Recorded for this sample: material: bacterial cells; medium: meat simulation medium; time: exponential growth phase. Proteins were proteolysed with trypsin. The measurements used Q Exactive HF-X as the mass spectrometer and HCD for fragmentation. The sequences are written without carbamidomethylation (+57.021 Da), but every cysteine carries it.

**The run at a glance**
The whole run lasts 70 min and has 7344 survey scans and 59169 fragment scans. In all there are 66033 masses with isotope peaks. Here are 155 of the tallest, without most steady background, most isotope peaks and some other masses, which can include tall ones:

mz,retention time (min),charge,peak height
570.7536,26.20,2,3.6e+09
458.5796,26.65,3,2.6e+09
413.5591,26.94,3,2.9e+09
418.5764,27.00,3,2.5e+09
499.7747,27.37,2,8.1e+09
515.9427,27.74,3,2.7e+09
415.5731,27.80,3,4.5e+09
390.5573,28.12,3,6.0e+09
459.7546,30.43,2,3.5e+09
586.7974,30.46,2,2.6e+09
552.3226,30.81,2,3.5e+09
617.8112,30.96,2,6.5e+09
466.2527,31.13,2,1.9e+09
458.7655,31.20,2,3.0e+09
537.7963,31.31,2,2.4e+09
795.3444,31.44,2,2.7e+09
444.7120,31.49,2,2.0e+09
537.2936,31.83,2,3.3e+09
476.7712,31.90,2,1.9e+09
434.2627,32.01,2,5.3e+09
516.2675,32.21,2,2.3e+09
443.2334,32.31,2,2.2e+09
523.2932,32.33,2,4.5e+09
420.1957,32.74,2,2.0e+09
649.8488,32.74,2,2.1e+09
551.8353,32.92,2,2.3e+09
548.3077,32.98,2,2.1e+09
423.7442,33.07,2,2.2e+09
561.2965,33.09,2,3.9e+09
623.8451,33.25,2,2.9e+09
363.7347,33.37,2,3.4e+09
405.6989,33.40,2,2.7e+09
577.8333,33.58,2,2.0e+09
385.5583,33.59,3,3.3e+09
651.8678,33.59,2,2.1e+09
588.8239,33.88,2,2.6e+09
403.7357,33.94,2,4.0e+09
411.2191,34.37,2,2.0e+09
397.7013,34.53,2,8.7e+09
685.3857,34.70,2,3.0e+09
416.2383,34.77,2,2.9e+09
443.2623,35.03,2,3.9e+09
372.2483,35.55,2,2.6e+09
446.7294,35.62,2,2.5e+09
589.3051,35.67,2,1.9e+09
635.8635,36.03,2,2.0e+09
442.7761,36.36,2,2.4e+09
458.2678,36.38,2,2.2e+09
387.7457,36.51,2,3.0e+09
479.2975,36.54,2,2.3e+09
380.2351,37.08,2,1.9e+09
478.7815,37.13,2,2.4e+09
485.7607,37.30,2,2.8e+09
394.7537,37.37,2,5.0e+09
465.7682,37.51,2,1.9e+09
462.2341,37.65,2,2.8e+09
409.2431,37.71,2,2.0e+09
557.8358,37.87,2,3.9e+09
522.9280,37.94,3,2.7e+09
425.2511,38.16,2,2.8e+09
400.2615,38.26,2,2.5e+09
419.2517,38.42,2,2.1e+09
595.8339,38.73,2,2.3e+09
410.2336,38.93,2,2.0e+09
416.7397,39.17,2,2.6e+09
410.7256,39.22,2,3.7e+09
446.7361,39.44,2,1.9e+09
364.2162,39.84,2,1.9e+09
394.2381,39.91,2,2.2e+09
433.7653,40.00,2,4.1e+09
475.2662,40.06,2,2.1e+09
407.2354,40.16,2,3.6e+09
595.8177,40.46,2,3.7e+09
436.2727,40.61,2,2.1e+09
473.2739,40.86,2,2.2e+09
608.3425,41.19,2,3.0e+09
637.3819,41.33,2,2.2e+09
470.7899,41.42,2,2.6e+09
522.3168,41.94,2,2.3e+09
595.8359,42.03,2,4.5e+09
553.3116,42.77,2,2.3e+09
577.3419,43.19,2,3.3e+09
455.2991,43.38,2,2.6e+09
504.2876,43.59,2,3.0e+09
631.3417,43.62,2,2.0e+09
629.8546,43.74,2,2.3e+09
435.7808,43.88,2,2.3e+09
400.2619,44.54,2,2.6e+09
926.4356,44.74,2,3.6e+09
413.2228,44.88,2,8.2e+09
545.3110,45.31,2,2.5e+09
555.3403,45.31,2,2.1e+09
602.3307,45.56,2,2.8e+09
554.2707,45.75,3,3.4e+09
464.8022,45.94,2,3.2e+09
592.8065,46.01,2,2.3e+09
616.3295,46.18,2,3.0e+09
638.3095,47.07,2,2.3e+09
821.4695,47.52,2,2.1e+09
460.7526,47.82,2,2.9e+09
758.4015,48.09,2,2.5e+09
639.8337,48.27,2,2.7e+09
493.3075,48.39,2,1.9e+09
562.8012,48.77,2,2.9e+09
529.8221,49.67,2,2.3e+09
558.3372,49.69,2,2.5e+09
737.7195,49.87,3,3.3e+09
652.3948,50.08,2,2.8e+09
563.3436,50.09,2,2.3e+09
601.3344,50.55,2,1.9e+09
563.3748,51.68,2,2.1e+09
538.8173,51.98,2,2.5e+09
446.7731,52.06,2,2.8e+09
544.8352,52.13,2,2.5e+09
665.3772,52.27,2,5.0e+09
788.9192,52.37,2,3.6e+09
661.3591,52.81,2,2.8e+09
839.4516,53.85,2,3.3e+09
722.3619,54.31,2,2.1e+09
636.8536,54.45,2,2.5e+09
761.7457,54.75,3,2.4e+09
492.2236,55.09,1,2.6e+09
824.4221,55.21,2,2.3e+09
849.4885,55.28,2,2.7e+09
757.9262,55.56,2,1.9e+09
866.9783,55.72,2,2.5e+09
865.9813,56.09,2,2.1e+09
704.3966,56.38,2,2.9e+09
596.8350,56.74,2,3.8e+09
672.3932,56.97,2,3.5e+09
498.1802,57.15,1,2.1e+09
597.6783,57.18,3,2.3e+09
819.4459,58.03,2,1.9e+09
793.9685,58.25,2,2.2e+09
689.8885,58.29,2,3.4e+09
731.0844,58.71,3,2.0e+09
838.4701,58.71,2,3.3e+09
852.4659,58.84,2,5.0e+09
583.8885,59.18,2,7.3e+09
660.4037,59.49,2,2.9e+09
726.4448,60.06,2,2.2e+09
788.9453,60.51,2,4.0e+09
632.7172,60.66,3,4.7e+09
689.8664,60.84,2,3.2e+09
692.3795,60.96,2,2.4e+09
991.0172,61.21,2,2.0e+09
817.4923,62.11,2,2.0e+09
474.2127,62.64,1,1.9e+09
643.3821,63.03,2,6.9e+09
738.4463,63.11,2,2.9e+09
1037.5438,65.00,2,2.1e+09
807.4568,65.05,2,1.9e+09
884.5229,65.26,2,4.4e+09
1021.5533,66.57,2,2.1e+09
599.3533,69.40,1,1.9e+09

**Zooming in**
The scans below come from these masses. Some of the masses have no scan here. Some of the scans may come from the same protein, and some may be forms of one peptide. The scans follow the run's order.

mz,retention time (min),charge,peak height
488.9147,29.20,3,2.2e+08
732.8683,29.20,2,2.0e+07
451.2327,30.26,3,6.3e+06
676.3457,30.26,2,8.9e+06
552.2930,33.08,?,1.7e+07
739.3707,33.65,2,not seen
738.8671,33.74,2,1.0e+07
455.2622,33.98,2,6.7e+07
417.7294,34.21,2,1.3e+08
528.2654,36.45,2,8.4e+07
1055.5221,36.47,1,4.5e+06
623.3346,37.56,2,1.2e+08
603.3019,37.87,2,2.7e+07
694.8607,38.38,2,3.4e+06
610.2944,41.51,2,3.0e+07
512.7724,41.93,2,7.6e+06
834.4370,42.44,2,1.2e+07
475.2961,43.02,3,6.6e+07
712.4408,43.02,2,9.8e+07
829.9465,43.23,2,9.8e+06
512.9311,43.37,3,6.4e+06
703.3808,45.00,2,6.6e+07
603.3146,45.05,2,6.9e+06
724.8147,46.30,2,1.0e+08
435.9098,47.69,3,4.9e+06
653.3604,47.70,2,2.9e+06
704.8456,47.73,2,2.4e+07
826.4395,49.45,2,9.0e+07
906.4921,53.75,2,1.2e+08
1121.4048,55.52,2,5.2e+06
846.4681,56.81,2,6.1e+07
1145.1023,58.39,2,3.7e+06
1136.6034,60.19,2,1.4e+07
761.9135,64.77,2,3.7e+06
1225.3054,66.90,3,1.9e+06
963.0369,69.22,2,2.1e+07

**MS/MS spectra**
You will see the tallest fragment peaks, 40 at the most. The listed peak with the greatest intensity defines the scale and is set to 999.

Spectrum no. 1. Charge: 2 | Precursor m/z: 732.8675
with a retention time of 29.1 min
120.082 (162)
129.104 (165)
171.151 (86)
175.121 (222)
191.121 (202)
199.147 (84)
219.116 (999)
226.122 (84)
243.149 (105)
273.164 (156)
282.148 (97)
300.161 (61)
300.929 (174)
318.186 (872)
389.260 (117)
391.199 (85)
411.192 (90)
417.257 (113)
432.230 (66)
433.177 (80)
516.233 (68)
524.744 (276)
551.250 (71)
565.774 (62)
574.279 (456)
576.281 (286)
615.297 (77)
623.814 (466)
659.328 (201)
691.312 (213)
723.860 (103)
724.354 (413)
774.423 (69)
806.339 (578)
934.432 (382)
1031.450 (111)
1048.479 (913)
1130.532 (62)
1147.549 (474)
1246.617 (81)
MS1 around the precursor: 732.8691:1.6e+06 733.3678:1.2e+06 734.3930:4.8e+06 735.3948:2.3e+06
Proposed peptide: FAVVNKDDNASER (confidence 99%)
Source protein: UDP-N-acetylmuramoyl-L-alanyl-D-glutamate--2,6-diaminopimelate ligase (murE, A0A1D2LWG4)
Assignments:
mz,ion
120.082,imm(F)
171.151,VV-CO internal
175.121,y1
191.121,a2
199.147,VV internal
219.116,b2
243.149,NK internal
318.186,b3
389.260,a4
391.199,y3
417.257,b4
516.233,y9-NH3++
524.744,y9++
574.279,y10++
576.281,y5
615.297,y11-NH3++
623.814,y11++
659.328,y12++
691.312,y6
723.860,prec-H2O++
724.354,prec-NH3++
774.423,b7
806.339,y7
934.432,y8
1031.450,y9-NH3
1048.479,y9
1130.532,y10-NH3
1147.549,y10
1246.617,y11

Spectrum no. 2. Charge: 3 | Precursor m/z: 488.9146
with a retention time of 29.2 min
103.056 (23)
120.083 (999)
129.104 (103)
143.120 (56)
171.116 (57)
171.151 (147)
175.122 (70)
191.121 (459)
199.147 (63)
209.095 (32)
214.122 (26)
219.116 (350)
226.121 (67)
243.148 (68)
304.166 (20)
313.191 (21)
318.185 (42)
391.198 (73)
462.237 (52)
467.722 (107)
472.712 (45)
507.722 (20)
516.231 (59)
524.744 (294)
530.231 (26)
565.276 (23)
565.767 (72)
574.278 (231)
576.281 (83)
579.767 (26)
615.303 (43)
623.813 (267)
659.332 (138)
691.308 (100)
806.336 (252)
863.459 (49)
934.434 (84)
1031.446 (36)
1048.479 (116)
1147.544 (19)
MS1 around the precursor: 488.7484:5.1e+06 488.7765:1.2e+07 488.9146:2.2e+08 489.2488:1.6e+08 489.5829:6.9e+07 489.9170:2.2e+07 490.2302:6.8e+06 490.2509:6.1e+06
Same neutral mass as scan 1, in a different charge state and at about the same time. The peaks in common include scan 1's y7, y8, y9, y9++, y10, y10++, y11++ and y12++.
Proposed peptide: FAVVNKDDNASER (confidence 99%)
Source protein: UDP-N-acetylmuramoyl-L-alanyl-D-glutamate--2,6-diaminopimelate ligase (murE, A0A1D2LWG4)
Assignments:
mz,ion
120.083,imm(F)
143.120,AV-CO internal
171.116,AV internal
171.151,VV-CO internal
175.122,y1
191.121,a2
199.147,VV internal
214.122,VN internal
219.116,b2
243.148,NK internal
304.166,y2
313.191,VVN internal
318.185,b3
391.198,y3
462.237,y4
467.722,y8++
516.231,y9-NH3++
524.744,y9++
565.276,y10-H2O++
565.767,y10-NH3++
574.278,y10++
576.281,y5
615.303,y11-NH3++
623.813,y11++
659.332,y12++
691.308,y6
806.336,y7
934.434,y8
1031.446,y9-NH3
1048.479,y9
1147.544,y10

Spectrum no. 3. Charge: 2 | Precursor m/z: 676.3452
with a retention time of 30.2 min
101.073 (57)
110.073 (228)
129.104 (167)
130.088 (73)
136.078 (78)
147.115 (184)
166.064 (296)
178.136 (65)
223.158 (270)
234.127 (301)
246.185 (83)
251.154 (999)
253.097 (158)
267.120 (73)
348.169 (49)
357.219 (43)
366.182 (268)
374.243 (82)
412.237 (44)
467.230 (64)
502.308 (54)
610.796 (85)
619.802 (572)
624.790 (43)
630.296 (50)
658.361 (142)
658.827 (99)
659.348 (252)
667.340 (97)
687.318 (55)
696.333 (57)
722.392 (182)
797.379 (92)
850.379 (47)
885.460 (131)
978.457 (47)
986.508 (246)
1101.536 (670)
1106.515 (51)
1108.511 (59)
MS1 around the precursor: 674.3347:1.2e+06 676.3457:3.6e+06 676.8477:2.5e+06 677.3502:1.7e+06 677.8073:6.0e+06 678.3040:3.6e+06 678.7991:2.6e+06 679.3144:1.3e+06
Proposed peptide: LHDTYGYQQVK (confidence 99%)
Source protein: DUF1033 domain-containing protein (BTBSAS_20219, A0A1D2LCZ6)
Assignments:
mz,ion
101.073,imm(Q)
110.073,imm(H)
129.104,y1-H2O
130.088,y1-NH3
136.078,imm(Y)
147.115,y1
223.158,a2
246.185,y2
251.154,b2
253.097,HD internal
348.169,b3-H2O
357.219,y3-NH3
366.182,b3
374.243,y3
467.230,b4
502.308,y4
610.796,y10-H2O++
619.802,y10++
630.296,b5
667.340,prec-H2O++
687.318,b6
722.392,y6
850.379,b7
885.460,y7
986.508,y8
1101.536,y9
1106.515,b9

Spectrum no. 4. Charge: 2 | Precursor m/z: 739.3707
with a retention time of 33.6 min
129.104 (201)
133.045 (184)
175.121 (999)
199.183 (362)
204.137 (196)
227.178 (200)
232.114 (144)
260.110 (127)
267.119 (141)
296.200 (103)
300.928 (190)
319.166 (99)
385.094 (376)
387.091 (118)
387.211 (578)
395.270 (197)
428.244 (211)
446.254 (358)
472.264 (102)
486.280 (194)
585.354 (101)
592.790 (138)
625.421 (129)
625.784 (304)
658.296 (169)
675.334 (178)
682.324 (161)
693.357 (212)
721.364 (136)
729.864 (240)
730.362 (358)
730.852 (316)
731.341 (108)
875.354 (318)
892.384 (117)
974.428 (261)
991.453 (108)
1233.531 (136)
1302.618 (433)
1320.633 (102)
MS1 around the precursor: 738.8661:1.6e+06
Proposed peptide: IICVVGCGGDRDR with an M+1 precursor (confidence 99%)
Source protein: UDP-N-acetylmuramoyl-L-alanyl-D-glutamate--2,6-diaminopimelate ligase (murE, A0A1D2LWG4)
Assignments:
mz,ion
133.045,imm(C(cam))
175.121,y1
199.183,a2
227.178,b2
232.114,CV-CO internal
260.110,CV internal
387.211,b3
428.244,y3-H2O
446.254,y3
472.264,ICVV internal
486.280,b4
585.354,b5
625.784,y11++
658.296,y6-NH3
675.334,y6
682.324,y12++
729.864,prec-H2O++
730.362,prec-NH3++
875.354,y8-NH3
892.384,y8
974.428,y9-NH3
991.453,y9
1233.531,y11-NH3
1302.618,b12

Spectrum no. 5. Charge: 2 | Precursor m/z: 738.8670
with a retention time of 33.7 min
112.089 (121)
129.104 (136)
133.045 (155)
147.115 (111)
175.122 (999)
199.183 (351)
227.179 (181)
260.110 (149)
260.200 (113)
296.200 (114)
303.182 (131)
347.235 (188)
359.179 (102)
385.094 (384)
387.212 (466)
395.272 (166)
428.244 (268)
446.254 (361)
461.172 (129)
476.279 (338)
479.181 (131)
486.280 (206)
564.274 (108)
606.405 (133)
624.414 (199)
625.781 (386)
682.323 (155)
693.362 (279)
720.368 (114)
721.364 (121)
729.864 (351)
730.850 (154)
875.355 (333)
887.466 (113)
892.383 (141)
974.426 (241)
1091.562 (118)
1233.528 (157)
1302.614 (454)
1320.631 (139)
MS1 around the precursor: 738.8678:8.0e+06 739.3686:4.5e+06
Proposed peptide: IICVVGCGGDRDR (confidence 99%)
Source protein: UDP-N-acetylmuramoyl-L-alanyl-D-glutamate--2,6-diaminopimelate ligase (murE, A0A1D2LWG4)
Assignments:
mz,ion
112.089,imm(R-NH3)
133.045,imm(C(cam))
175.122,y1
199.183,a2
227.179,b2
260.110,CV internal
359.179,CVV internal
387.212,b3
428.244,y3-H2O
446.254,y3
486.280,b4
625.781,y11++
682.323,y12++
729.864,prec-H2O++
875.355,y8-NH3
892.383,y8
974.426,y9-NH3
1233.528,y11-NH3
1302.614,b12

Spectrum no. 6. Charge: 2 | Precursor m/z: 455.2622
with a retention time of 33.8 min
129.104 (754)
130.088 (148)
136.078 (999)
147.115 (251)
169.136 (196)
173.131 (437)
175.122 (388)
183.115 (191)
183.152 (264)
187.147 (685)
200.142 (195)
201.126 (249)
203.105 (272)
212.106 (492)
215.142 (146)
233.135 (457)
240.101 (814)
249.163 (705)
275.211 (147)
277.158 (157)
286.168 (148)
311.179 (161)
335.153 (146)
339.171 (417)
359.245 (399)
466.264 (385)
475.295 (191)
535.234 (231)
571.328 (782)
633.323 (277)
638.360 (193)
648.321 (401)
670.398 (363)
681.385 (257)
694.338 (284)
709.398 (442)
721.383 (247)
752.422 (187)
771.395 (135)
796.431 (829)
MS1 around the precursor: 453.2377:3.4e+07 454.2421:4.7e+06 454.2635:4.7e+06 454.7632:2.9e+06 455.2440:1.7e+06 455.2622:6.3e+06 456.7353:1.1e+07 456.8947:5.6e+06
Proposed peptide: ISAYTNLK (confidence 99%)
Source protein: Endolytic murein transglycosylase (mltG, A0A1D2LB22)
Assignments:
mz,ion
129.104,y1-H2O
130.088,y1-NH3
136.078,imm(Y)
147.115,y1
173.131,a2
183.115,b2-H2O
201.126,b2
475.295,y4
638.360,y5
709.398,y6
796.431,y7

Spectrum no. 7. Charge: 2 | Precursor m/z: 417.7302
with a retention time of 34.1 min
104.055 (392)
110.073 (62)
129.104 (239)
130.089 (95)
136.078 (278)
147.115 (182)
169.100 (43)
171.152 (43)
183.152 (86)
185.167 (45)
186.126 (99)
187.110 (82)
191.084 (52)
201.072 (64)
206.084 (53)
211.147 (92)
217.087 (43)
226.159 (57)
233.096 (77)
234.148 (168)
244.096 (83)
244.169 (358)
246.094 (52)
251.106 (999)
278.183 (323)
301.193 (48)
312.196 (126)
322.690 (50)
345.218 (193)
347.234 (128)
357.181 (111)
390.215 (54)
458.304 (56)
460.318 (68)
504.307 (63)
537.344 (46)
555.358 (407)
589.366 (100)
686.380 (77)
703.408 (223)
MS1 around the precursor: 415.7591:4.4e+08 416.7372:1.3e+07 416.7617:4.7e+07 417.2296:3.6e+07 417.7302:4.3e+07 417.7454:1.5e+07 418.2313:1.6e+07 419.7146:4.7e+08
Proposed peptide: MNELLSK (confidence 99%)
Source protein: UDP-N-acetylmuramoyl-L-alanyl-D-glutamate--2,6-diaminopimelate ligase (murE, A0A1D2LWG4)
Assignments:
mz,ion
104.055,imm(M)
129.104,y1-H2O
130.089,y1-NH3
147.115,y1
234.148,y2
246.094,b2
347.234,y3
357.181,NEL internal
460.318,y4
589.366,y5
686.380,y6-NH3
703.408,y6

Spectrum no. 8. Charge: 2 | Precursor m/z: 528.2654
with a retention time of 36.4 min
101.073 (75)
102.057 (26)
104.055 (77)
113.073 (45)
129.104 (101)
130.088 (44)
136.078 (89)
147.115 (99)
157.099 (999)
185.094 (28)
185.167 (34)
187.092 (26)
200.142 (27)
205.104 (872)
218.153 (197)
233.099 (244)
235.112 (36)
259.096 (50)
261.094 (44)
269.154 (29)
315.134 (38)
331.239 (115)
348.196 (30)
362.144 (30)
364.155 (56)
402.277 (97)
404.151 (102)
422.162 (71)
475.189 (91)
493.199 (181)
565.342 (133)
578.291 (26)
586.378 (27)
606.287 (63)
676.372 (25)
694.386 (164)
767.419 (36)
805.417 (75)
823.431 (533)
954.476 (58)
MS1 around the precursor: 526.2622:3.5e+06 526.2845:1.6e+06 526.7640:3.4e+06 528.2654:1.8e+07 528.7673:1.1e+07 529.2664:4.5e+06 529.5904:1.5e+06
Proposed peptide: TMEEYAIAK (confidence 99%)
Source protein: UDP-N-acetylmuramoyl-L-alanyl-D-glutamate--2,6-diaminopimelate ligase (murE, A0A1D2LWG4)
Assignments:
mz,ion
102.057,imm(E)
104.055,imm(M)
129.104,y1-H2O
130.088,y1-NH3
136.078,imm(Y)
147.115,y1
200.142,y2-H2O
205.104,a2
218.153,y2
233.099,b2
235.112,YA internal
259.096,EE internal
261.094,ME internal
331.239,y3
348.196,YAI internal
362.144,b3
364.155,EYA internal
402.277,y4
404.151,EEY-H2O internal
422.162,EEY internal
493.199,EEYA internal
565.342,y5
676.372,y6-H2O
694.386,y6
805.417,y7-H2O
823.431,y7
954.476,y8

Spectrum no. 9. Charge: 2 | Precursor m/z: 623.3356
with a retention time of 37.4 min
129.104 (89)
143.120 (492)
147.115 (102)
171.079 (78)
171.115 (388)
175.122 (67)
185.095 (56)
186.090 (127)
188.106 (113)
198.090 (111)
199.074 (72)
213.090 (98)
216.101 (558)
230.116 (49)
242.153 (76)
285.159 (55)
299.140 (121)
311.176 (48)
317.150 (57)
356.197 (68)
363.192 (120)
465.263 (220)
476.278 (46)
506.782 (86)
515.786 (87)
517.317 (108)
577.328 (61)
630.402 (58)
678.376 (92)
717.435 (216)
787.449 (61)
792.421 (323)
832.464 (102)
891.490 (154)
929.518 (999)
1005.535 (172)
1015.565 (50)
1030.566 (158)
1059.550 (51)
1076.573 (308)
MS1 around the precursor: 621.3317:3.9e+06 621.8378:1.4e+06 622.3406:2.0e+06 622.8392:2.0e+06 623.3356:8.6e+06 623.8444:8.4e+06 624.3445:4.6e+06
Proposed peptide: NTTPDSLTLQR (confidence 99%)
Source protein: UDP-N-acetylmuramoyl-L-alanyl-D-glutamate--2,6-diaminopimelate ligase (murE, A0A1D2LWG4)
Assignments:
mz,ion
175.122,y1
185.095,PD-CO internal
188.106,a2
198.090,b2-H2O
199.074,b2-NH3
213.090,PD internal
216.101,b2
299.140,b3-H2O
317.150,b3
465.263,y8++
506.782,y9-H2O++
515.786,y9++
517.317,y4
630.402,y5
717.435,y6
832.464,y7
929.518,y8
1030.566,y9
Likely also present: AVANVNTTISEK, 2+, precursor 623.84. Ions: y1 147.115, b2 171.115, b3 242.153, b4 356.197, y3 363.192, y4 476.278, y5 577.328, y6 678.376, y7 792.421, y8 891.490, y9 1005.535, y10 1076.573

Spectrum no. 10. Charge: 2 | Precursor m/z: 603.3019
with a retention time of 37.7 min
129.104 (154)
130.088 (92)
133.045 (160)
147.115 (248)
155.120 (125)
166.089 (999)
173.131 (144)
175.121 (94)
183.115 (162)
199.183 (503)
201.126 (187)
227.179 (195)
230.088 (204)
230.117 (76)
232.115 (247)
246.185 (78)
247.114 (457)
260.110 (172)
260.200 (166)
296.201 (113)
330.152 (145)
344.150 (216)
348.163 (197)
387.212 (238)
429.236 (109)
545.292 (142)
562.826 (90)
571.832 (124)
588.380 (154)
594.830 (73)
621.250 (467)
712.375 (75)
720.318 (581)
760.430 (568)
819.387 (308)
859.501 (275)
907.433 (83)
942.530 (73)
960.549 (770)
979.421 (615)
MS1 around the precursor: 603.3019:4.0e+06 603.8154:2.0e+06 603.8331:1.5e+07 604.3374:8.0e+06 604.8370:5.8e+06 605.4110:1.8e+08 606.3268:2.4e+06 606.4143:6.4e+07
Compared with scan 5, the neutral mass is about 271.13 Da lighter. Recurring here: scan 5's b2, b3 and y1. Shifted by that mass: that scan's y8 to 621.250 (y6 here).
Proposed peptide: IICVVGCGGDR (confidence 99%)
Source protein: UDP-N-acetylmuramoyl-L-alanyl-D-glutamate--2,6-diaminopimelate ligase (murE, A0A1D2LWG4)
Assignments:
mz,ion
133.045,imm(C(cam))
175.121,y1
199.183,a2
227.179,b2
387.212,b3
621.250,y6
720.318,y7
819.387,y8
979.421,y9
Likely also present: VM[Oxidation]TVGDTQLVK, 2+, precursor 603.83. Ions: y1 147.115, y2 246.185, b2 247.114, b3 348.163, y5 588.380, y7 760.430, y8 859.501, y9 960.549

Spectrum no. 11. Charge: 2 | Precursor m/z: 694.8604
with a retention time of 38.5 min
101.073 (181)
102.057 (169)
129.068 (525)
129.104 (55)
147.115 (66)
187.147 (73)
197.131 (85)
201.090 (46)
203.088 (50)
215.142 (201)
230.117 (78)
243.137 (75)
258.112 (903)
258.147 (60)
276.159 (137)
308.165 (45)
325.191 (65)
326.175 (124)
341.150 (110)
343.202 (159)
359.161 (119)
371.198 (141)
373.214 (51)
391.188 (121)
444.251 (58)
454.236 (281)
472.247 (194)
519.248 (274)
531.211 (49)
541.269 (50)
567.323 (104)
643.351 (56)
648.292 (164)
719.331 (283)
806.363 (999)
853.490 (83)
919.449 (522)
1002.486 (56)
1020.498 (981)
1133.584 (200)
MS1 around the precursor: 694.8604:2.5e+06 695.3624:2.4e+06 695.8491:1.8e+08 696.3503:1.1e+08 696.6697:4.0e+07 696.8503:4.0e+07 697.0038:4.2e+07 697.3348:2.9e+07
Proposed peptide: no reliable match

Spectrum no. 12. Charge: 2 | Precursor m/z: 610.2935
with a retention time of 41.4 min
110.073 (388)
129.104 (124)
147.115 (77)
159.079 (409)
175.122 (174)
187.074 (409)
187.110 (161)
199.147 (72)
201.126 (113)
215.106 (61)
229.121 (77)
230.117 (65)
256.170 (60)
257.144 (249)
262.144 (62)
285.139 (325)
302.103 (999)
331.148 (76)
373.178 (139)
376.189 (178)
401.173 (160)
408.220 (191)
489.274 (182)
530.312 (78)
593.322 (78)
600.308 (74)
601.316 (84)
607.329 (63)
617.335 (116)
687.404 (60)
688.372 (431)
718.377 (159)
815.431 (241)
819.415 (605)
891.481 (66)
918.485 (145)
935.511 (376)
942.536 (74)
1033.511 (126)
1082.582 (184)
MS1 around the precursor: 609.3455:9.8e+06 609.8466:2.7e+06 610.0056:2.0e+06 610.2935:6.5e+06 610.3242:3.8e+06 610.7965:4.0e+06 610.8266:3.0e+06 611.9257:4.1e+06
Proposed peptide: DADVMAQLNDK (confidence 99%)
Source protein: Endolytic murein transglycosylase (mltG, A0A1D2LB22)
Assignments:
mz,ion
129.104,y1-H2O
147.115,y1
159.079,a2
187.074,b2
187.110,DV-CO internal
215.106,DV internal
262.144,y2
302.103,b3
331.148,MAQ internal
373.178,a4
376.189,y3
401.173,b4
489.274,y4
600.308,y5-NH3
617.335,y5
688.372,y6
819.415,y7
918.485,y8
1033.511,y9

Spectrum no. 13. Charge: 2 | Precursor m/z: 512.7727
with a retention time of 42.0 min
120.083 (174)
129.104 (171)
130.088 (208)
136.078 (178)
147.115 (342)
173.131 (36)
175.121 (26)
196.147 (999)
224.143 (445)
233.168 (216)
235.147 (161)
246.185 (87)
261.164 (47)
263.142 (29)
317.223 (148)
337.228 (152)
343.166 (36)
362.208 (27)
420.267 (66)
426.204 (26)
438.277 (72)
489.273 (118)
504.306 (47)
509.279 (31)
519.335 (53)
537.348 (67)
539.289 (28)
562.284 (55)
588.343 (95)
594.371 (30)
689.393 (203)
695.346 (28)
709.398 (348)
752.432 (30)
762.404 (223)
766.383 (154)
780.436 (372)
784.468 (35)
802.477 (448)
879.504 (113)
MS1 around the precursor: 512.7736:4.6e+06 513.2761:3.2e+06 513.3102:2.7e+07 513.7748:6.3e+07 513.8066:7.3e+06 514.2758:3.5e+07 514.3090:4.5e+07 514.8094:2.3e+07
Proposed peptide: YVSIANAMR (confidence 90%)
Source protein: Putative 2-succinyl-6-hydroxy-2,4-cyclohexadiene-1-carboxylate synthase (menH, A0A291BZY6)
Assignments:
mz,ion
136.078,imm(Y)
175.121,y1
235.147,a2
263.142,b2
562.284,y5
762.404,y7

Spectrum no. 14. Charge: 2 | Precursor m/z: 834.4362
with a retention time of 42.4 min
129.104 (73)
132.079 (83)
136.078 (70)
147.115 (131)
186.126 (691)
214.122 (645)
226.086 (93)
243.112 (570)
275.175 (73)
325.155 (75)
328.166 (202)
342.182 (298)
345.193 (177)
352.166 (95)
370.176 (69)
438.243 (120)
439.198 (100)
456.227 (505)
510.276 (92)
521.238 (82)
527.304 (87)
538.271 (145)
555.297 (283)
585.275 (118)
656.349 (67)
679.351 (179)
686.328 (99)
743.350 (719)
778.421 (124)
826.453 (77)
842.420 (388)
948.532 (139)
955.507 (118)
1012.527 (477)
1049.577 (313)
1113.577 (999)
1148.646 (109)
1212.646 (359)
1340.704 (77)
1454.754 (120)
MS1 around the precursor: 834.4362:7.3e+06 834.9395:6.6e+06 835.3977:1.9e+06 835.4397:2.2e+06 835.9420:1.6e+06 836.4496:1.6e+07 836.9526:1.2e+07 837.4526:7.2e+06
Proposed peptide: NVNQVTGLVGTM[Oxidation]YQK (confidence 99%)
Source protein: UDP-N-acetylmuramoyl-L-alanyl-D-glutamate--2,6-diaminopimelate ligase (murE, A0A1D2LWG4)
Assignments:
mz,ion
129.104,y1-H2O
136.078,imm(Y)
147.115,y1
186.126,a2
214.122,b2
243.112,NQ internal
275.175,y2
328.166,b3
342.182,VNQ internal
438.243,y3
439.198,b4-NH3
456.227,b4
527.304,a5
538.271,b5-NH3
555.297,b5
585.275,y4
656.349,b6
679.351,y6-CH4SO
686.328,y5
743.350,y6
778.421,y7-CH4SO
826.453,b8
842.420,y7
948.532,y9-CH4SO
955.507,y8
1012.527,y9
1049.577,y10-CH4SO
1113.577,y10
1148.646,y11-CH4SO
1212.646,y11
1340.704,y12
1454.754,y13

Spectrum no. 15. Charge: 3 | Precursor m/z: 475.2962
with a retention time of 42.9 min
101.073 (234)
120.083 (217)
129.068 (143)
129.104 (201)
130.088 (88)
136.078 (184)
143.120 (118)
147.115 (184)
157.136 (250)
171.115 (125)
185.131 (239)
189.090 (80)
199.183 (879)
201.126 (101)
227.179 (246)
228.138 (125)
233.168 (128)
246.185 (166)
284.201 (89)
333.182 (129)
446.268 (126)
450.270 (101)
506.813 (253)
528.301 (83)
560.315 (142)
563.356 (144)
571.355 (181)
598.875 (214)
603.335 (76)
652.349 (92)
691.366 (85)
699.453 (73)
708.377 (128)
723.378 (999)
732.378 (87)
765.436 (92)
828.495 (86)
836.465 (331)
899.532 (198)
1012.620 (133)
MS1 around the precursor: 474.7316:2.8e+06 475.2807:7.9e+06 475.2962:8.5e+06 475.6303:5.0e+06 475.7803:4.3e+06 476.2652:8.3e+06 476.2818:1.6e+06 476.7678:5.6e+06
Proposed peptide: GAVAILAEKPVEVK (confidence 99%)
Source protein: UDP-N-acetylmuramoyl-L-alanyl-D-glutamate--2,6-diaminopimelate ligase (murE, A0A1D2LWG4)
Assignments:
mz,ion
101.073,a2
129.068,b2
129.104,y1-H2O
130.088,y1-NH3
147.115,y1
228.138,b3
246.185,y2
284.201,VAI internal
450.270,y8++
506.813,y9++
563.356,y10++
571.355,y5
598.875,y11++
699.453,y6
828.495,y7
899.532,y8
1012.620,y9

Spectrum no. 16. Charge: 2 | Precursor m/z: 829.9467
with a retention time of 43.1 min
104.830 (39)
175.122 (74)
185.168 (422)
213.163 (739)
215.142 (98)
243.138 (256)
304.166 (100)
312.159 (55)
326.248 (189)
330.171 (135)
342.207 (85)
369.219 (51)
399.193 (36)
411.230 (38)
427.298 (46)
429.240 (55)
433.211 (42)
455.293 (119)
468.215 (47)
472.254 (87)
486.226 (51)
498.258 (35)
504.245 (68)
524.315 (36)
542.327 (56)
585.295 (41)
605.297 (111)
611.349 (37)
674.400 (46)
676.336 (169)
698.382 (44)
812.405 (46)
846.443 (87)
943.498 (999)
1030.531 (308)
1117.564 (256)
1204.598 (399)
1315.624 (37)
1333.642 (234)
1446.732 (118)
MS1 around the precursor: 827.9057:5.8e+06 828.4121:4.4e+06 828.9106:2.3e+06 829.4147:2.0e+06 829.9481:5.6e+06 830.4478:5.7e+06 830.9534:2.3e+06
Proposed peptide: LVIESSSPGLATAEER (confidence 99%)
Source protein: Putative 2-succinyl-6-hydroxy-2,4-cyclohexadiene-1-carboxylate synthase (menH, A0A291BZY6)
Assignments:
mz,ion
175.122,y1
185.168,a2
213.163,b2
215.142,IE-CO internal
243.138,IE internal
304.166,y2
312.159,IES-H2O internal
326.248,b3
330.171,IES internal
342.207,VIE internal
427.298,a4
429.240,VIES internal
433.211,y3
455.293,b4
472.254,y9++
504.245,y4
524.315,b5-H2O
542.327,b5
605.297,y5
611.349,b6-H2O
676.336,y6
698.382,b7-H2O
846.443,y8
943.498,y9
1030.531,y10
1117.564,y11
1204.598,y12
1315.624,y13-H2O
1333.642,y13
1446.732,y14

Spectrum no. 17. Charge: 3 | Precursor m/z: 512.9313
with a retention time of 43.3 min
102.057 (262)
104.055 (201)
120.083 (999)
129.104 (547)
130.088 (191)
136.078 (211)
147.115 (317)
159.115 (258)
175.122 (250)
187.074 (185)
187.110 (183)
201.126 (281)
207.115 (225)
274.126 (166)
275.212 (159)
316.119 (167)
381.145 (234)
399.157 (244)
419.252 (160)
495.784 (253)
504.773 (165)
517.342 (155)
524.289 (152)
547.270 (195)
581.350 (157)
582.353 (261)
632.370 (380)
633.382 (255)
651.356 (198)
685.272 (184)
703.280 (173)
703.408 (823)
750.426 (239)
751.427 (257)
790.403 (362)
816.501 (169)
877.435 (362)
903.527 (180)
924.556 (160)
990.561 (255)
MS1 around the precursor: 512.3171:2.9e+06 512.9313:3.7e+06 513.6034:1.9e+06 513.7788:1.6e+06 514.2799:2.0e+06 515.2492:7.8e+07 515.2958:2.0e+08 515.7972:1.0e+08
Proposed peptide: QGETMSSLADELKK (confidence 99%)
Source protein: Endolytic murein transglycosylase (mltG, A0A1D2LB22)
Assignments:
mz,ion
102.057,imm(E)
104.055,imm(M)
129.104,y1-H2O
130.088,y1-NH3
147.115,y1
275.212,y2
316.119,ADE internal
399.157,b4-NH3
495.784,y9++
517.342,y4
632.370,y5
703.280,b7-H2O
703.408,y6
816.501,y7
903.527,y8
990.561,y9

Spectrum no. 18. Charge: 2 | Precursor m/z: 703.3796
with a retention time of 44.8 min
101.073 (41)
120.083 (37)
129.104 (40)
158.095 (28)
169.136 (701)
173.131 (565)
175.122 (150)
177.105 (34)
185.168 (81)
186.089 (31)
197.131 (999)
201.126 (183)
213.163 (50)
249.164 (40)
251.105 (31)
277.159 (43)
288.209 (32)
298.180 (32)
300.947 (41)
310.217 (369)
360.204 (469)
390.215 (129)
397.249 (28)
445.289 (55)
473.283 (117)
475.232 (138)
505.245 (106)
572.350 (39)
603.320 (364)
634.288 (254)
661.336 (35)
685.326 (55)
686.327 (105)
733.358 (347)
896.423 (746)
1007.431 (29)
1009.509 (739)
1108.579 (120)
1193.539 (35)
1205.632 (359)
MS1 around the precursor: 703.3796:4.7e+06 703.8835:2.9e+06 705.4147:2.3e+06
Proposed peptide: TVPVIYVEDTNR (confidence 99%)
Source protein: UDP-N-acetylmuramoyl-L-alanyl-D-glutamate--2,6-diaminopimelate ligase (murE, A0A1D2LWG4)
Assignments:
mz,ion
158.095,y1-NH3
169.136,VP-CO internal
173.131,a2
175.122,y1
185.168,VI-CO internal
197.131,VP internal
201.126,b2
213.163,VI internal
249.164,IY-CO internal
277.159,IY internal
298.180,b3
310.217,PVI internal
390.215,y3
397.249,b4
473.283,PVIY internal
505.245,y4
572.350,PVIYV internal
603.320,y10++
634.288,y5
733.358,y6
896.423,y7
1009.509,y8
1108.579,y9
1205.632,y10

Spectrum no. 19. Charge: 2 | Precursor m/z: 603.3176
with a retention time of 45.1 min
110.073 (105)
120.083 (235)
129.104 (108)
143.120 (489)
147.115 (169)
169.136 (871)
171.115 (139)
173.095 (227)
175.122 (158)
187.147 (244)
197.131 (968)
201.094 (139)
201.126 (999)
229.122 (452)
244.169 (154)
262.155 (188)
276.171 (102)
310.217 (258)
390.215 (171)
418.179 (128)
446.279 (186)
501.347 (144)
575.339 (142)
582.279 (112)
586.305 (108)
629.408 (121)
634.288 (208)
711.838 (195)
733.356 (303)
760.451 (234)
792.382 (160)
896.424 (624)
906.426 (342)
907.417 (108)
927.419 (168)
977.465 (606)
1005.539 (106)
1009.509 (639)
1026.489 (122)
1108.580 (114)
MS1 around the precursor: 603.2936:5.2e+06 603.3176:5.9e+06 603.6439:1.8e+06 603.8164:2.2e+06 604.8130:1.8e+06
Relative to scan 18, the neutral mass is about 200.12 Da lighter. Shared peaks include scan 18's y1, y3, y5, y6, y7, y8 and y9. Shifted by that mass: that scan's b4 to 197.131 (b2 here).
Proposed peptide: PVIYVEDTNR (confidence 99%)
Source protein: UDP-N-acetylmuramoyl-L-alanyl-D-glutamate--2,6-diaminopimelate ligase (murE, A0A1D2LWG4)
Assignments:
mz,ion
169.136,a2
175.122,y1
197.131,b2
310.217,b3
390.215,y3
634.288,y5
733.356,y6
896.424,y7
1009.509,y8
1108.580,y9

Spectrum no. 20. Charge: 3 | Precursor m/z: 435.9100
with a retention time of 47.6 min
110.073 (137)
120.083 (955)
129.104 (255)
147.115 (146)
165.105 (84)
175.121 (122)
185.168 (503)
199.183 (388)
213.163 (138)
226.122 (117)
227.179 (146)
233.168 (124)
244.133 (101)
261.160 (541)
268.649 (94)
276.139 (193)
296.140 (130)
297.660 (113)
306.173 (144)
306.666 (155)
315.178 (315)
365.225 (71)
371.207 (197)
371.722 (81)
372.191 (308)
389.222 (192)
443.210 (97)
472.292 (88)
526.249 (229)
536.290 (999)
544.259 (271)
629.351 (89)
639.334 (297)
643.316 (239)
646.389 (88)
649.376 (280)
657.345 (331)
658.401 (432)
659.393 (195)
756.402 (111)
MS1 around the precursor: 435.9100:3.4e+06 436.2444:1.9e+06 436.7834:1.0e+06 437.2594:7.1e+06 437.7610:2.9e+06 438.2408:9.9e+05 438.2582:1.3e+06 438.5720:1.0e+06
Proposed peptide: GTHFTLLFQNK (confidence 99%)
Source protein: UDP-N-acetylmuramoyl-L-alanyl-D-glutamate--2,6-diaminopimelate ligase (murE, A0A1D2LWG4)
Assignments:
mz,ion
110.073,imm(H)
120.083,imm(F)
129.104,y1-H2O
147.115,y1
199.183,LL-CO internal
227.179,LL internal
244.133,y2-NH3
261.160,y2
268.649,y4++
276.139,FQ internal
296.140,b3
371.207,y3-H2O
372.191,y3-NH3
389.222,y3
443.210,b4
526.249,b5-H2O
536.290,y4
544.259,b5
629.351,a6
639.334,b6-H2O
649.376,y5
657.345,b6

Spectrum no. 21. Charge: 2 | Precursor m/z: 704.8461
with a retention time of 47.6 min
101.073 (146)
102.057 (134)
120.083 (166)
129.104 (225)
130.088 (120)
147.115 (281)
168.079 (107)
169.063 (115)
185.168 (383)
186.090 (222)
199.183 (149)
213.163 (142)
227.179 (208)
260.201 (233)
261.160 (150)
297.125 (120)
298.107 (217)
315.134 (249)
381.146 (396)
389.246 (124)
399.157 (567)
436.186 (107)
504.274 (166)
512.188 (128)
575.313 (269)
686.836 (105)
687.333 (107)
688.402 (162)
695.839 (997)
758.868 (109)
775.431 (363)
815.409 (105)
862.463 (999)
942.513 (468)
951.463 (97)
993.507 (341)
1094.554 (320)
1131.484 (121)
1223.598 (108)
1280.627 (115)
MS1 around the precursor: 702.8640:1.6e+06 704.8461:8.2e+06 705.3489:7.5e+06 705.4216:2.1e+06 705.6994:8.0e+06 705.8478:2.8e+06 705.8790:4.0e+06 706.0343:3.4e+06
Compared with scan 17, the neutral mass is about 128.09 Da lighter. The peaks in common include scan 17's y1. Shifted by that mass: that scan's y4 to 389.246 (y3 here), y5 to 504.274 (y4 here), y6 to 575.313 (y5 here), y7 to 688.402 (y6 here), y8 to 775.431 (y7 here).
Proposed peptide: QGETMSSLADELK (confidence 99%)
Source protein: Endolytic murein transglycosylase (mltG, A0A1D2LB22)
Assignments:
mz,ion
101.073,a1
102.057,imm(E)
129.104,y1-H2O
130.088,y1-NH3
147.115,y1
168.079,b2-H2O
169.063,b2-NH3
186.090,b2
260.201,y2
297.125,b3-H2O
298.107,b3-NH3
315.134,b3
389.246,y3
399.157,b4-NH3
504.274,y4
575.313,y5
688.402,y6
695.839,prec-H2O++
775.431,y7
862.463,y8
993.507,y9
1094.554,y10
1131.484,b11-H2O
1223.598,y11
1280.627,y12

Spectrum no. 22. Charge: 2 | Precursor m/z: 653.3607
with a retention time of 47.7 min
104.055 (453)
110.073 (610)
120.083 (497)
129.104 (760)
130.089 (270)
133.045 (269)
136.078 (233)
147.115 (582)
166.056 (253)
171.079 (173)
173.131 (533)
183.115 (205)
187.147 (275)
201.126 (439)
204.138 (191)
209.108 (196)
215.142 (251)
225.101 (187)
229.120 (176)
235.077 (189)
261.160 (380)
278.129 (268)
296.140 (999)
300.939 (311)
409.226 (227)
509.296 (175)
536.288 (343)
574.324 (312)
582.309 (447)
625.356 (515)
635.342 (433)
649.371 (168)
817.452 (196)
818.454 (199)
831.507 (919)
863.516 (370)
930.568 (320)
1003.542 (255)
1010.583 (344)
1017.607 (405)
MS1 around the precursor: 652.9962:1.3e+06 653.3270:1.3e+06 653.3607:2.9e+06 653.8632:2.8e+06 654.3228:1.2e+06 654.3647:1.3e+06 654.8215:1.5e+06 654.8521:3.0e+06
The same neutral mass as scan 20, in a different charge state and at about the same time. Recurring here: scan 20's b3, y1, y2, y4 and y5.
Proposed peptide: GTHFTLLFQNK (confidence 99%)
Source protein: UDP-N-acetylmuramoyl-L-alanyl-D-glutamate--2,6-diaminopimelate ligase (murE, A0A1D2LWG4)
Assignments:
mz,ion
110.073,imm(H)
120.083,imm(F)
129.104,y1-H2O
130.089,y1-NH3
147.115,y1
261.160,y2
278.129,b3-H2O
296.140,b3
536.288,y4
574.324,y9++
649.371,y5
863.516,y7
1010.583,y8

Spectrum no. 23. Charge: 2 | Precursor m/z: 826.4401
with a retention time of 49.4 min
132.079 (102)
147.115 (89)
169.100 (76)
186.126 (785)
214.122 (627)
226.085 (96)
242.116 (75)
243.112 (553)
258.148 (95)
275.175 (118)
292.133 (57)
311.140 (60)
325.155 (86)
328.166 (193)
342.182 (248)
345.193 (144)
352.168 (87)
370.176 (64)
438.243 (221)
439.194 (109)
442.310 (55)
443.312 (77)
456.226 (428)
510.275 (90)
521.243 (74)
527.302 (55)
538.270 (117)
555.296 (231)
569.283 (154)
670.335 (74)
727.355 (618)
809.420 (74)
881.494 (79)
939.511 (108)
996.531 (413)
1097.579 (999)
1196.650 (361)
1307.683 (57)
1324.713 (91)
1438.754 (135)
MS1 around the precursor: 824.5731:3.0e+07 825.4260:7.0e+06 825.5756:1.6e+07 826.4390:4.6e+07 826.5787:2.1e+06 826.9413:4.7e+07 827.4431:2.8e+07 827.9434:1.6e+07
Compared with scan 14, this peptide measures about 15.99 Da lighter. Shared peaks include scan 14's b2, b3, b4, b5, y1, y2 and y3. Shifted by that mass: scan 14's y4 to 569.283, y5 to 670.335, y6 to 727.355, y8 to 939.511, y9 to 996.531.
Proposed peptide: NVNQVTGLVGTMYQK (confidence 99%)
Source protein: UDP-N-acetylmuramoyl-L-alanyl-D-glutamate--2,6-diaminopimelate ligase (murE, A0A1D2LWG4)
Assignments:
mz,ion
147.115,y1
186.126,a2
214.122,b2
243.112,NQ internal
258.148,y2-NH3
275.175,y2
292.133,YQ internal
311.140,b3-NH3
328.166,b3
342.182,VNQ internal
438.243,y3
456.226,b4
527.302,a5
538.270,b5-NH3
555.296,b5
569.283,y4
670.335,y5
727.355,y6
809.420,b8-NH3
939.511,y8
996.531,y9
1097.579,y10
1196.650,y11
1307.683,y12-NH3
1324.713,y12
1438.754,y13

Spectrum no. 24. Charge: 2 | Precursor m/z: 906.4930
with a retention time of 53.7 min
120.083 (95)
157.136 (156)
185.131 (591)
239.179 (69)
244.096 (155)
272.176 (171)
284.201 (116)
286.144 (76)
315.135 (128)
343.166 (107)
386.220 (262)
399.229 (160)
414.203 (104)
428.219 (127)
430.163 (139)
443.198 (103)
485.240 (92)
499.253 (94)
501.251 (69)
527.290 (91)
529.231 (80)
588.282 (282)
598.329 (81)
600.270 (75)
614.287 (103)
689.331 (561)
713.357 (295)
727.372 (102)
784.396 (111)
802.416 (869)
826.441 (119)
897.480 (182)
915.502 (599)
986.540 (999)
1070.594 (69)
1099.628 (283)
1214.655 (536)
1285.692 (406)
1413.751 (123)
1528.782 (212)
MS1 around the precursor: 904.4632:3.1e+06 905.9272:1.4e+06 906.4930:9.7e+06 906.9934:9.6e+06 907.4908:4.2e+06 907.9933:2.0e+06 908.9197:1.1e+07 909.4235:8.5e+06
Proposed peptide: IAVDQADIAILTSDNPR (confidence 99%)
Source protein: UDP-N-acetylmuramoyl-L-alanyl-D-glutamate--2,6-diaminopimelate ligase (murE, A0A1D2LWG4)
Assignments:
mz,ion
157.136,a2
185.131,b2
244.096,DQ internal
272.176,y2
284.201,b3
286.144,AVD internal
315.135,DQA internal
343.166,VDQ internal
386.220,y3
399.229,b4
414.203,AVDQ internal
428.219,QADI internal
430.163,DQAD internal
501.251,y4
527.290,b5
588.282,y5
598.329,b6
689.331,y6
713.357,b7
802.416,y7
826.441,b8
897.480,b9
915.502,y8
986.540,y9
1099.628,y10
1214.655,y11
1285.692,y12
1413.751,y13
1528.782,y14

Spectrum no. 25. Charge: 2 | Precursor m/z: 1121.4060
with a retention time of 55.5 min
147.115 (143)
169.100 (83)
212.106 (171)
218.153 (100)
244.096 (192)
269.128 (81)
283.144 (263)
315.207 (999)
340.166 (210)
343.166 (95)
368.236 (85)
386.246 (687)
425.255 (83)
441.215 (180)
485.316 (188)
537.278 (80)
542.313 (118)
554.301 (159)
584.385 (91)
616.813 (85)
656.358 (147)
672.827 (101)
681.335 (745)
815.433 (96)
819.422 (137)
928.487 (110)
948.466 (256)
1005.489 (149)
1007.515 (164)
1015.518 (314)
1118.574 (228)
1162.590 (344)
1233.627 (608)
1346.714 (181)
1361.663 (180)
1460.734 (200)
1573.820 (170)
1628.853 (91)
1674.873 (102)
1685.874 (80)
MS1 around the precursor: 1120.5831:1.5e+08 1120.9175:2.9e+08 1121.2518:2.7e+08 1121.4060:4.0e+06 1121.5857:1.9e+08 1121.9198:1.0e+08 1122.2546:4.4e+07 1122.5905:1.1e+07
Proposed peptide: no confident match

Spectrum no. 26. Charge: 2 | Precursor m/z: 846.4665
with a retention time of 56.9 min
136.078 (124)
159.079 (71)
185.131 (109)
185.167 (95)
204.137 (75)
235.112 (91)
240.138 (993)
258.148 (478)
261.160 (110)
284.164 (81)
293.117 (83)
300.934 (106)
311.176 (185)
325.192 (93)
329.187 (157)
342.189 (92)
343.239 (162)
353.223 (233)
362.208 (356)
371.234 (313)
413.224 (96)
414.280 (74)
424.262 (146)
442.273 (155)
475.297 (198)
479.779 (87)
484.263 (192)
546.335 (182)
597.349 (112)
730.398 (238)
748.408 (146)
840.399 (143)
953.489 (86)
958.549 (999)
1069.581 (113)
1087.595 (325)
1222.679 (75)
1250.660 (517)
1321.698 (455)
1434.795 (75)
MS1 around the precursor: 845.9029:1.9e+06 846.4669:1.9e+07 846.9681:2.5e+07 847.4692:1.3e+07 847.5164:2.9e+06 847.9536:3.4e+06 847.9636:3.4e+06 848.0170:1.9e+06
Proposed peptide: MPIQSDVTVLYALNK (confidence 60%)
Source protein: Endolytic murein transglycosylase (mltG, A0A1D2LB22), if the peptide is right
Assignments:
mz,ion
136.078,imm(Y)
261.160,y2
342.189,b3
953.489,b9-H2O
1222.679,y11

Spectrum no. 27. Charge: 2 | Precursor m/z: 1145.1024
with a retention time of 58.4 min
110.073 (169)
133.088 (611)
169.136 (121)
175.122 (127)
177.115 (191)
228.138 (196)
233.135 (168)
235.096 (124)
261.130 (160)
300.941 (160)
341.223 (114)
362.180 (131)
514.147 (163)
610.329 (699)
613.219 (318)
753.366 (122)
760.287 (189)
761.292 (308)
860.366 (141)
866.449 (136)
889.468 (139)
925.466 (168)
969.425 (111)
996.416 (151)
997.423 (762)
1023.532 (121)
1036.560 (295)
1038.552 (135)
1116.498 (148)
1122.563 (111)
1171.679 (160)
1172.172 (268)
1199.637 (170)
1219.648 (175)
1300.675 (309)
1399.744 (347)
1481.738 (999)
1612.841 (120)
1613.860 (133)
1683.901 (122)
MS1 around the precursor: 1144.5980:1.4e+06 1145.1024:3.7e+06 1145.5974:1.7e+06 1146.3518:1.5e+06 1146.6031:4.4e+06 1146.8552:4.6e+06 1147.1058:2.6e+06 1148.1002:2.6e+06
Proposed peptide: M[Oxidation]ITATAANVVTYGIINESTFR with an M+1 precursor (confidence 99%)
Source protein: UDP-N-acetylmuramoyl-L-alanyl-D-glutamate--2,6-diaminopimelate ligase (murE, A0A1D2LWG4)
Assignments:
mz,ion
175.122,y1
233.135,a2
261.130,b2
341.223,IIN internal
362.180,b3
753.366,y6
866.449,y7
889.468,b9
1036.560,y9
1199.637,y10
1300.675,y11
1399.744,y12
1612.841,y14
1683.901,y15

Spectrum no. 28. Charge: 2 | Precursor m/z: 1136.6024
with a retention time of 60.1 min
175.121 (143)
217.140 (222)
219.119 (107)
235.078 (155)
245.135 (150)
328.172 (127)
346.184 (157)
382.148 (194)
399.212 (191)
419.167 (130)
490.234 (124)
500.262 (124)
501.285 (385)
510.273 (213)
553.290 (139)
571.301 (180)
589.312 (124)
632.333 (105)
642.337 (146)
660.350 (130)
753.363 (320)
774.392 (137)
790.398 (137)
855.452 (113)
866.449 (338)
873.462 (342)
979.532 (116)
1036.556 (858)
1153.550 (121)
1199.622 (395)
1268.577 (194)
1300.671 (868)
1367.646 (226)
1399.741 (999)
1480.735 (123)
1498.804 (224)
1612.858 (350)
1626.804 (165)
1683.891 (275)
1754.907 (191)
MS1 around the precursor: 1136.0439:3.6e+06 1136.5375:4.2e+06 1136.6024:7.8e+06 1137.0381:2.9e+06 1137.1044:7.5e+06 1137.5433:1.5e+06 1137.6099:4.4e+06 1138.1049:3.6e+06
Proposed peptide: MITATAANVVTYGIINESTFR (confidence 99%)
Source protein: UDP-N-acetylmuramoyl-L-alanyl-D-glutamate--2,6-diaminopimelate ligase (murE, A0A1D2LWG4)
Assignments:
mz,ion
175.121,y1
217.140,a2
245.135,b2
328.172,b3-H2O
346.184,b3
399.212,b4-H2O
500.262,b5-H2O
510.273,y4
571.301,b6-H2O
589.312,b6
642.337,b7-H2O
660.350,b7
753.363,y6
774.392,b8
855.452,b9-H2O
866.449,y7
873.462,b9
979.532,y8
1036.556,y9
1199.622,y10
1300.671,y11
1399.741,y12
1498.804,y13
1612.858,y14
1683.891,y15

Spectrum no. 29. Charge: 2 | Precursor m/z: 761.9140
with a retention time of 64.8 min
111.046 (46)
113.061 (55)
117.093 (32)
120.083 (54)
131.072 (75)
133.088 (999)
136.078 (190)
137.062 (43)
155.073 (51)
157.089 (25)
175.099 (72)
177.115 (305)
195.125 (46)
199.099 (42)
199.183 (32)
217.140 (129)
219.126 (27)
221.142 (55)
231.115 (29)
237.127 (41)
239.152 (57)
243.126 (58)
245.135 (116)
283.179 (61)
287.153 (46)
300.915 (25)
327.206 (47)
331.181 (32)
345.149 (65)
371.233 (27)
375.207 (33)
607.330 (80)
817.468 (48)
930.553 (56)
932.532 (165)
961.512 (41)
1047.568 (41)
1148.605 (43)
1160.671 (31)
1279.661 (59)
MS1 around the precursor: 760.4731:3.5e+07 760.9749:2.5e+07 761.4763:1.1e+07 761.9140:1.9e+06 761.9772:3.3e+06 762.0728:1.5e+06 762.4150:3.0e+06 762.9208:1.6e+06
Proposed peptide: DLIHQPLIFTYY (confidence 60%)
Source protein: Endolytic murein transglycosylase (mltG, A0A1D2LB22), if the peptide is right
Assignments:
mz,ion
120.083,imm(F)
136.078,imm(Y)
345.149,y2
607.330,b5
817.468,b7
930.553,b8

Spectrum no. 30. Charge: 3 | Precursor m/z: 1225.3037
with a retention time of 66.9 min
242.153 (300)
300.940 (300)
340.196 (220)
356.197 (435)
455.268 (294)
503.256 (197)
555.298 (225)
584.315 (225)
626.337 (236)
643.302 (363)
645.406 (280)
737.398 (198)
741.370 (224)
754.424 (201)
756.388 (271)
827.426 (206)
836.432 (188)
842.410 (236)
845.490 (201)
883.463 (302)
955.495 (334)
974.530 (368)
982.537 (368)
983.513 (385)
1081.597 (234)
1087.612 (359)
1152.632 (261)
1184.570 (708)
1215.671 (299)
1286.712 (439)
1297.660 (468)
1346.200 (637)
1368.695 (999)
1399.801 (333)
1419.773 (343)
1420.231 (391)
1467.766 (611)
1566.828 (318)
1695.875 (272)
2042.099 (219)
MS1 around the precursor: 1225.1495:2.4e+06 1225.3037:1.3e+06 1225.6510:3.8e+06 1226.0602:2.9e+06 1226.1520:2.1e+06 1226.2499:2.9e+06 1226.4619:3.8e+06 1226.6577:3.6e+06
Proposed peptide: YPLEGYLFPATYTFPVGDKPTVQQIAEEMIQK (confidence 60%)
Source protein: Endolytic murein transglycosylase (mltG, A0A1D2LB22), if the peptide is right
Assignments:
mz,ion
356.197,b3-H2O
503.256,b4
836.432,b7
1297.660,y23++
1346.200,y24++
1467.766,y26-NH3++

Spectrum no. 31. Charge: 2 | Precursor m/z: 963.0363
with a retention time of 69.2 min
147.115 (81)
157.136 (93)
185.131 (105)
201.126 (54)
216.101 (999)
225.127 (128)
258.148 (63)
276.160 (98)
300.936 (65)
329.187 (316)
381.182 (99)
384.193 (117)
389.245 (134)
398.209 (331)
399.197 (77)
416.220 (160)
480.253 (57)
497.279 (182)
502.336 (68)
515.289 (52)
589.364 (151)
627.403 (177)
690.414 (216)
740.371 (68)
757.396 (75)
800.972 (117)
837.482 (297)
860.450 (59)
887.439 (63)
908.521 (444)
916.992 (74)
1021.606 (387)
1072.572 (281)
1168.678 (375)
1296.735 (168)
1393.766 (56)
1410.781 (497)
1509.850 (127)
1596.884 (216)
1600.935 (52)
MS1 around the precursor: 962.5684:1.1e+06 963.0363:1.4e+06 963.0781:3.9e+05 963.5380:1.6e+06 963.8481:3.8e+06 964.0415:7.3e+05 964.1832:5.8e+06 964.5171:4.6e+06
Proposed peptide: TNLSVNQFLAFTSLLEK (confidence 99%)
Source protein: Endolytic murein transglycosylase (mltG, A0A1D2LB22)
Assignments:
mz,ion
147.115,y1
157.136,LA-CO internal
185.131,LA internal
201.126,LS internal
216.101,b2
258.148,y2-H2O
276.160,y2
329.187,b3
389.245,y3
398.209,b4-H2O
399.197,b4-NH3
416.220,b4
497.279,b5-H2O
502.336,y4
515.289,b5
589.364,y5
690.414,y6
740.371,b7-NH3
757.396,b7
837.482,y7
887.439,b8-NH3
908.521,y8
1021.606,y9
1168.678,y10
1296.735,y11
1393.766,y12-NH3
1410.781,y12
1509.850,y13
1596.884,y14

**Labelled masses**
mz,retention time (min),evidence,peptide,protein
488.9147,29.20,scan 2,FAVVNKDDNASER,murE
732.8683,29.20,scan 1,FAVVNKDDNASER,murE
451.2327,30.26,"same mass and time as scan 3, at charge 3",LHDTYGYQQVK,DUF1033 domain-containing protein (A0A1D2LCZ6)
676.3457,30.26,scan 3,LHDTYGYQQVK,DUF1033 domain-containing protein (A0A1D2LCZ6)
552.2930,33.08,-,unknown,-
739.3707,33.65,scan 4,IICVVGCGGDRDR with an M+1 precursor,murE
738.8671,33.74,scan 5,IICVVGCGGDRDR,murE
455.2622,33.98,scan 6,ISAYTNLK,mltG
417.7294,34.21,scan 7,MNELLSK,murE
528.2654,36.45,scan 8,TMEEYAIAK,murE
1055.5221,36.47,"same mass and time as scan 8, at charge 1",TMEEYAIAK,murE
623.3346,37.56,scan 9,NTTPDSLTLQR,murE
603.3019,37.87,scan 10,IICVVGCGGDR,murE
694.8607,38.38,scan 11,unknown,-
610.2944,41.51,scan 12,DADVMAQLNDK,mltG
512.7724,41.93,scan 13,YVSIANAMR,menH
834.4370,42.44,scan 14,NVNQVTGLVGTM[Oxidation]YQK,murE
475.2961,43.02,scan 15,GAVAILAEKPVEVK,murE
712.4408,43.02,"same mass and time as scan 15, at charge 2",GAVAILAEKPVEVK,murE
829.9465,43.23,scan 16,LVIESSSPGLATAEER,menH
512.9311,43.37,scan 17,QGETMSSLADELKK,mltG
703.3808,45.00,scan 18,TVPVIYVEDTNR,murE
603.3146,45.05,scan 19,PVIYVEDTNR,murE
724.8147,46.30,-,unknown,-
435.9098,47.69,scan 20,GTHFTLLFQNK,murE
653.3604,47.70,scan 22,GTHFTLLFQNK,murE
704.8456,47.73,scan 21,QGETMSSLADELK,mltG
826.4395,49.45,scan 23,NVNQVTGLVGTMYQK,murE
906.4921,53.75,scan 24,IAVDQADIAILTSDNPR,murE
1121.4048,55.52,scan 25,unknown,-
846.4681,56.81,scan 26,MPIQSDVTVLYALNK (uncertain),"mltG, if the peptide is right"
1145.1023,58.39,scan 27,M[Oxidation]ITATAANVVTYGIINESTFR with an M+1 precursor,murE
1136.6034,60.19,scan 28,MITATAANVVTYGIINESTFR,murE
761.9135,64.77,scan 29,DLIHQPLIFTYY (uncertain),"mltG, if the peptide is right"
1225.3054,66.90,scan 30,YPLEGYLFPATYTFPVGDKPTVQQIAEEMIQK (uncertain),"mltG, if the peptide is right"
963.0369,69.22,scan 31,TNLSVNQFLAFTSLLEK,mltG

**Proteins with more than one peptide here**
- Scans 1, 2, 4, 5, 7, 8, 9, 10, 14, 15, 18, 19, 20, 22, 23, 24, 27 and 28: 13 peptides of UDP-N-acetylmuramoyl-L-alanyl-D-glutamate--2,6-diaminopimelate ligase (murE, A0A1D2LWG4). These scans cover residues 3-9, 59-84, 125-139, 149-159, 209-217, 235-268, 278-288, 373-385 and 394-410 of its 488 residues.
- Scans 6, 12, 17, 21 and 31: 5 peptides of Endolytic murein transglycosylase (mltG, A0A1D2LB22). These scans cover residues 54-67, 135-153 and 224-240 of its 356 residues. Scans 26, 29 and 30 may belong here too.
- Scans 13 and 16: 2 peptides of Putative 2-succinyl-6-hydroxy-2,4-cyclohexadiene-1-carboxylate synthase (menH, A0A291BZY6). These scans cover residues 114-129 and 224-232 of its 268 residues.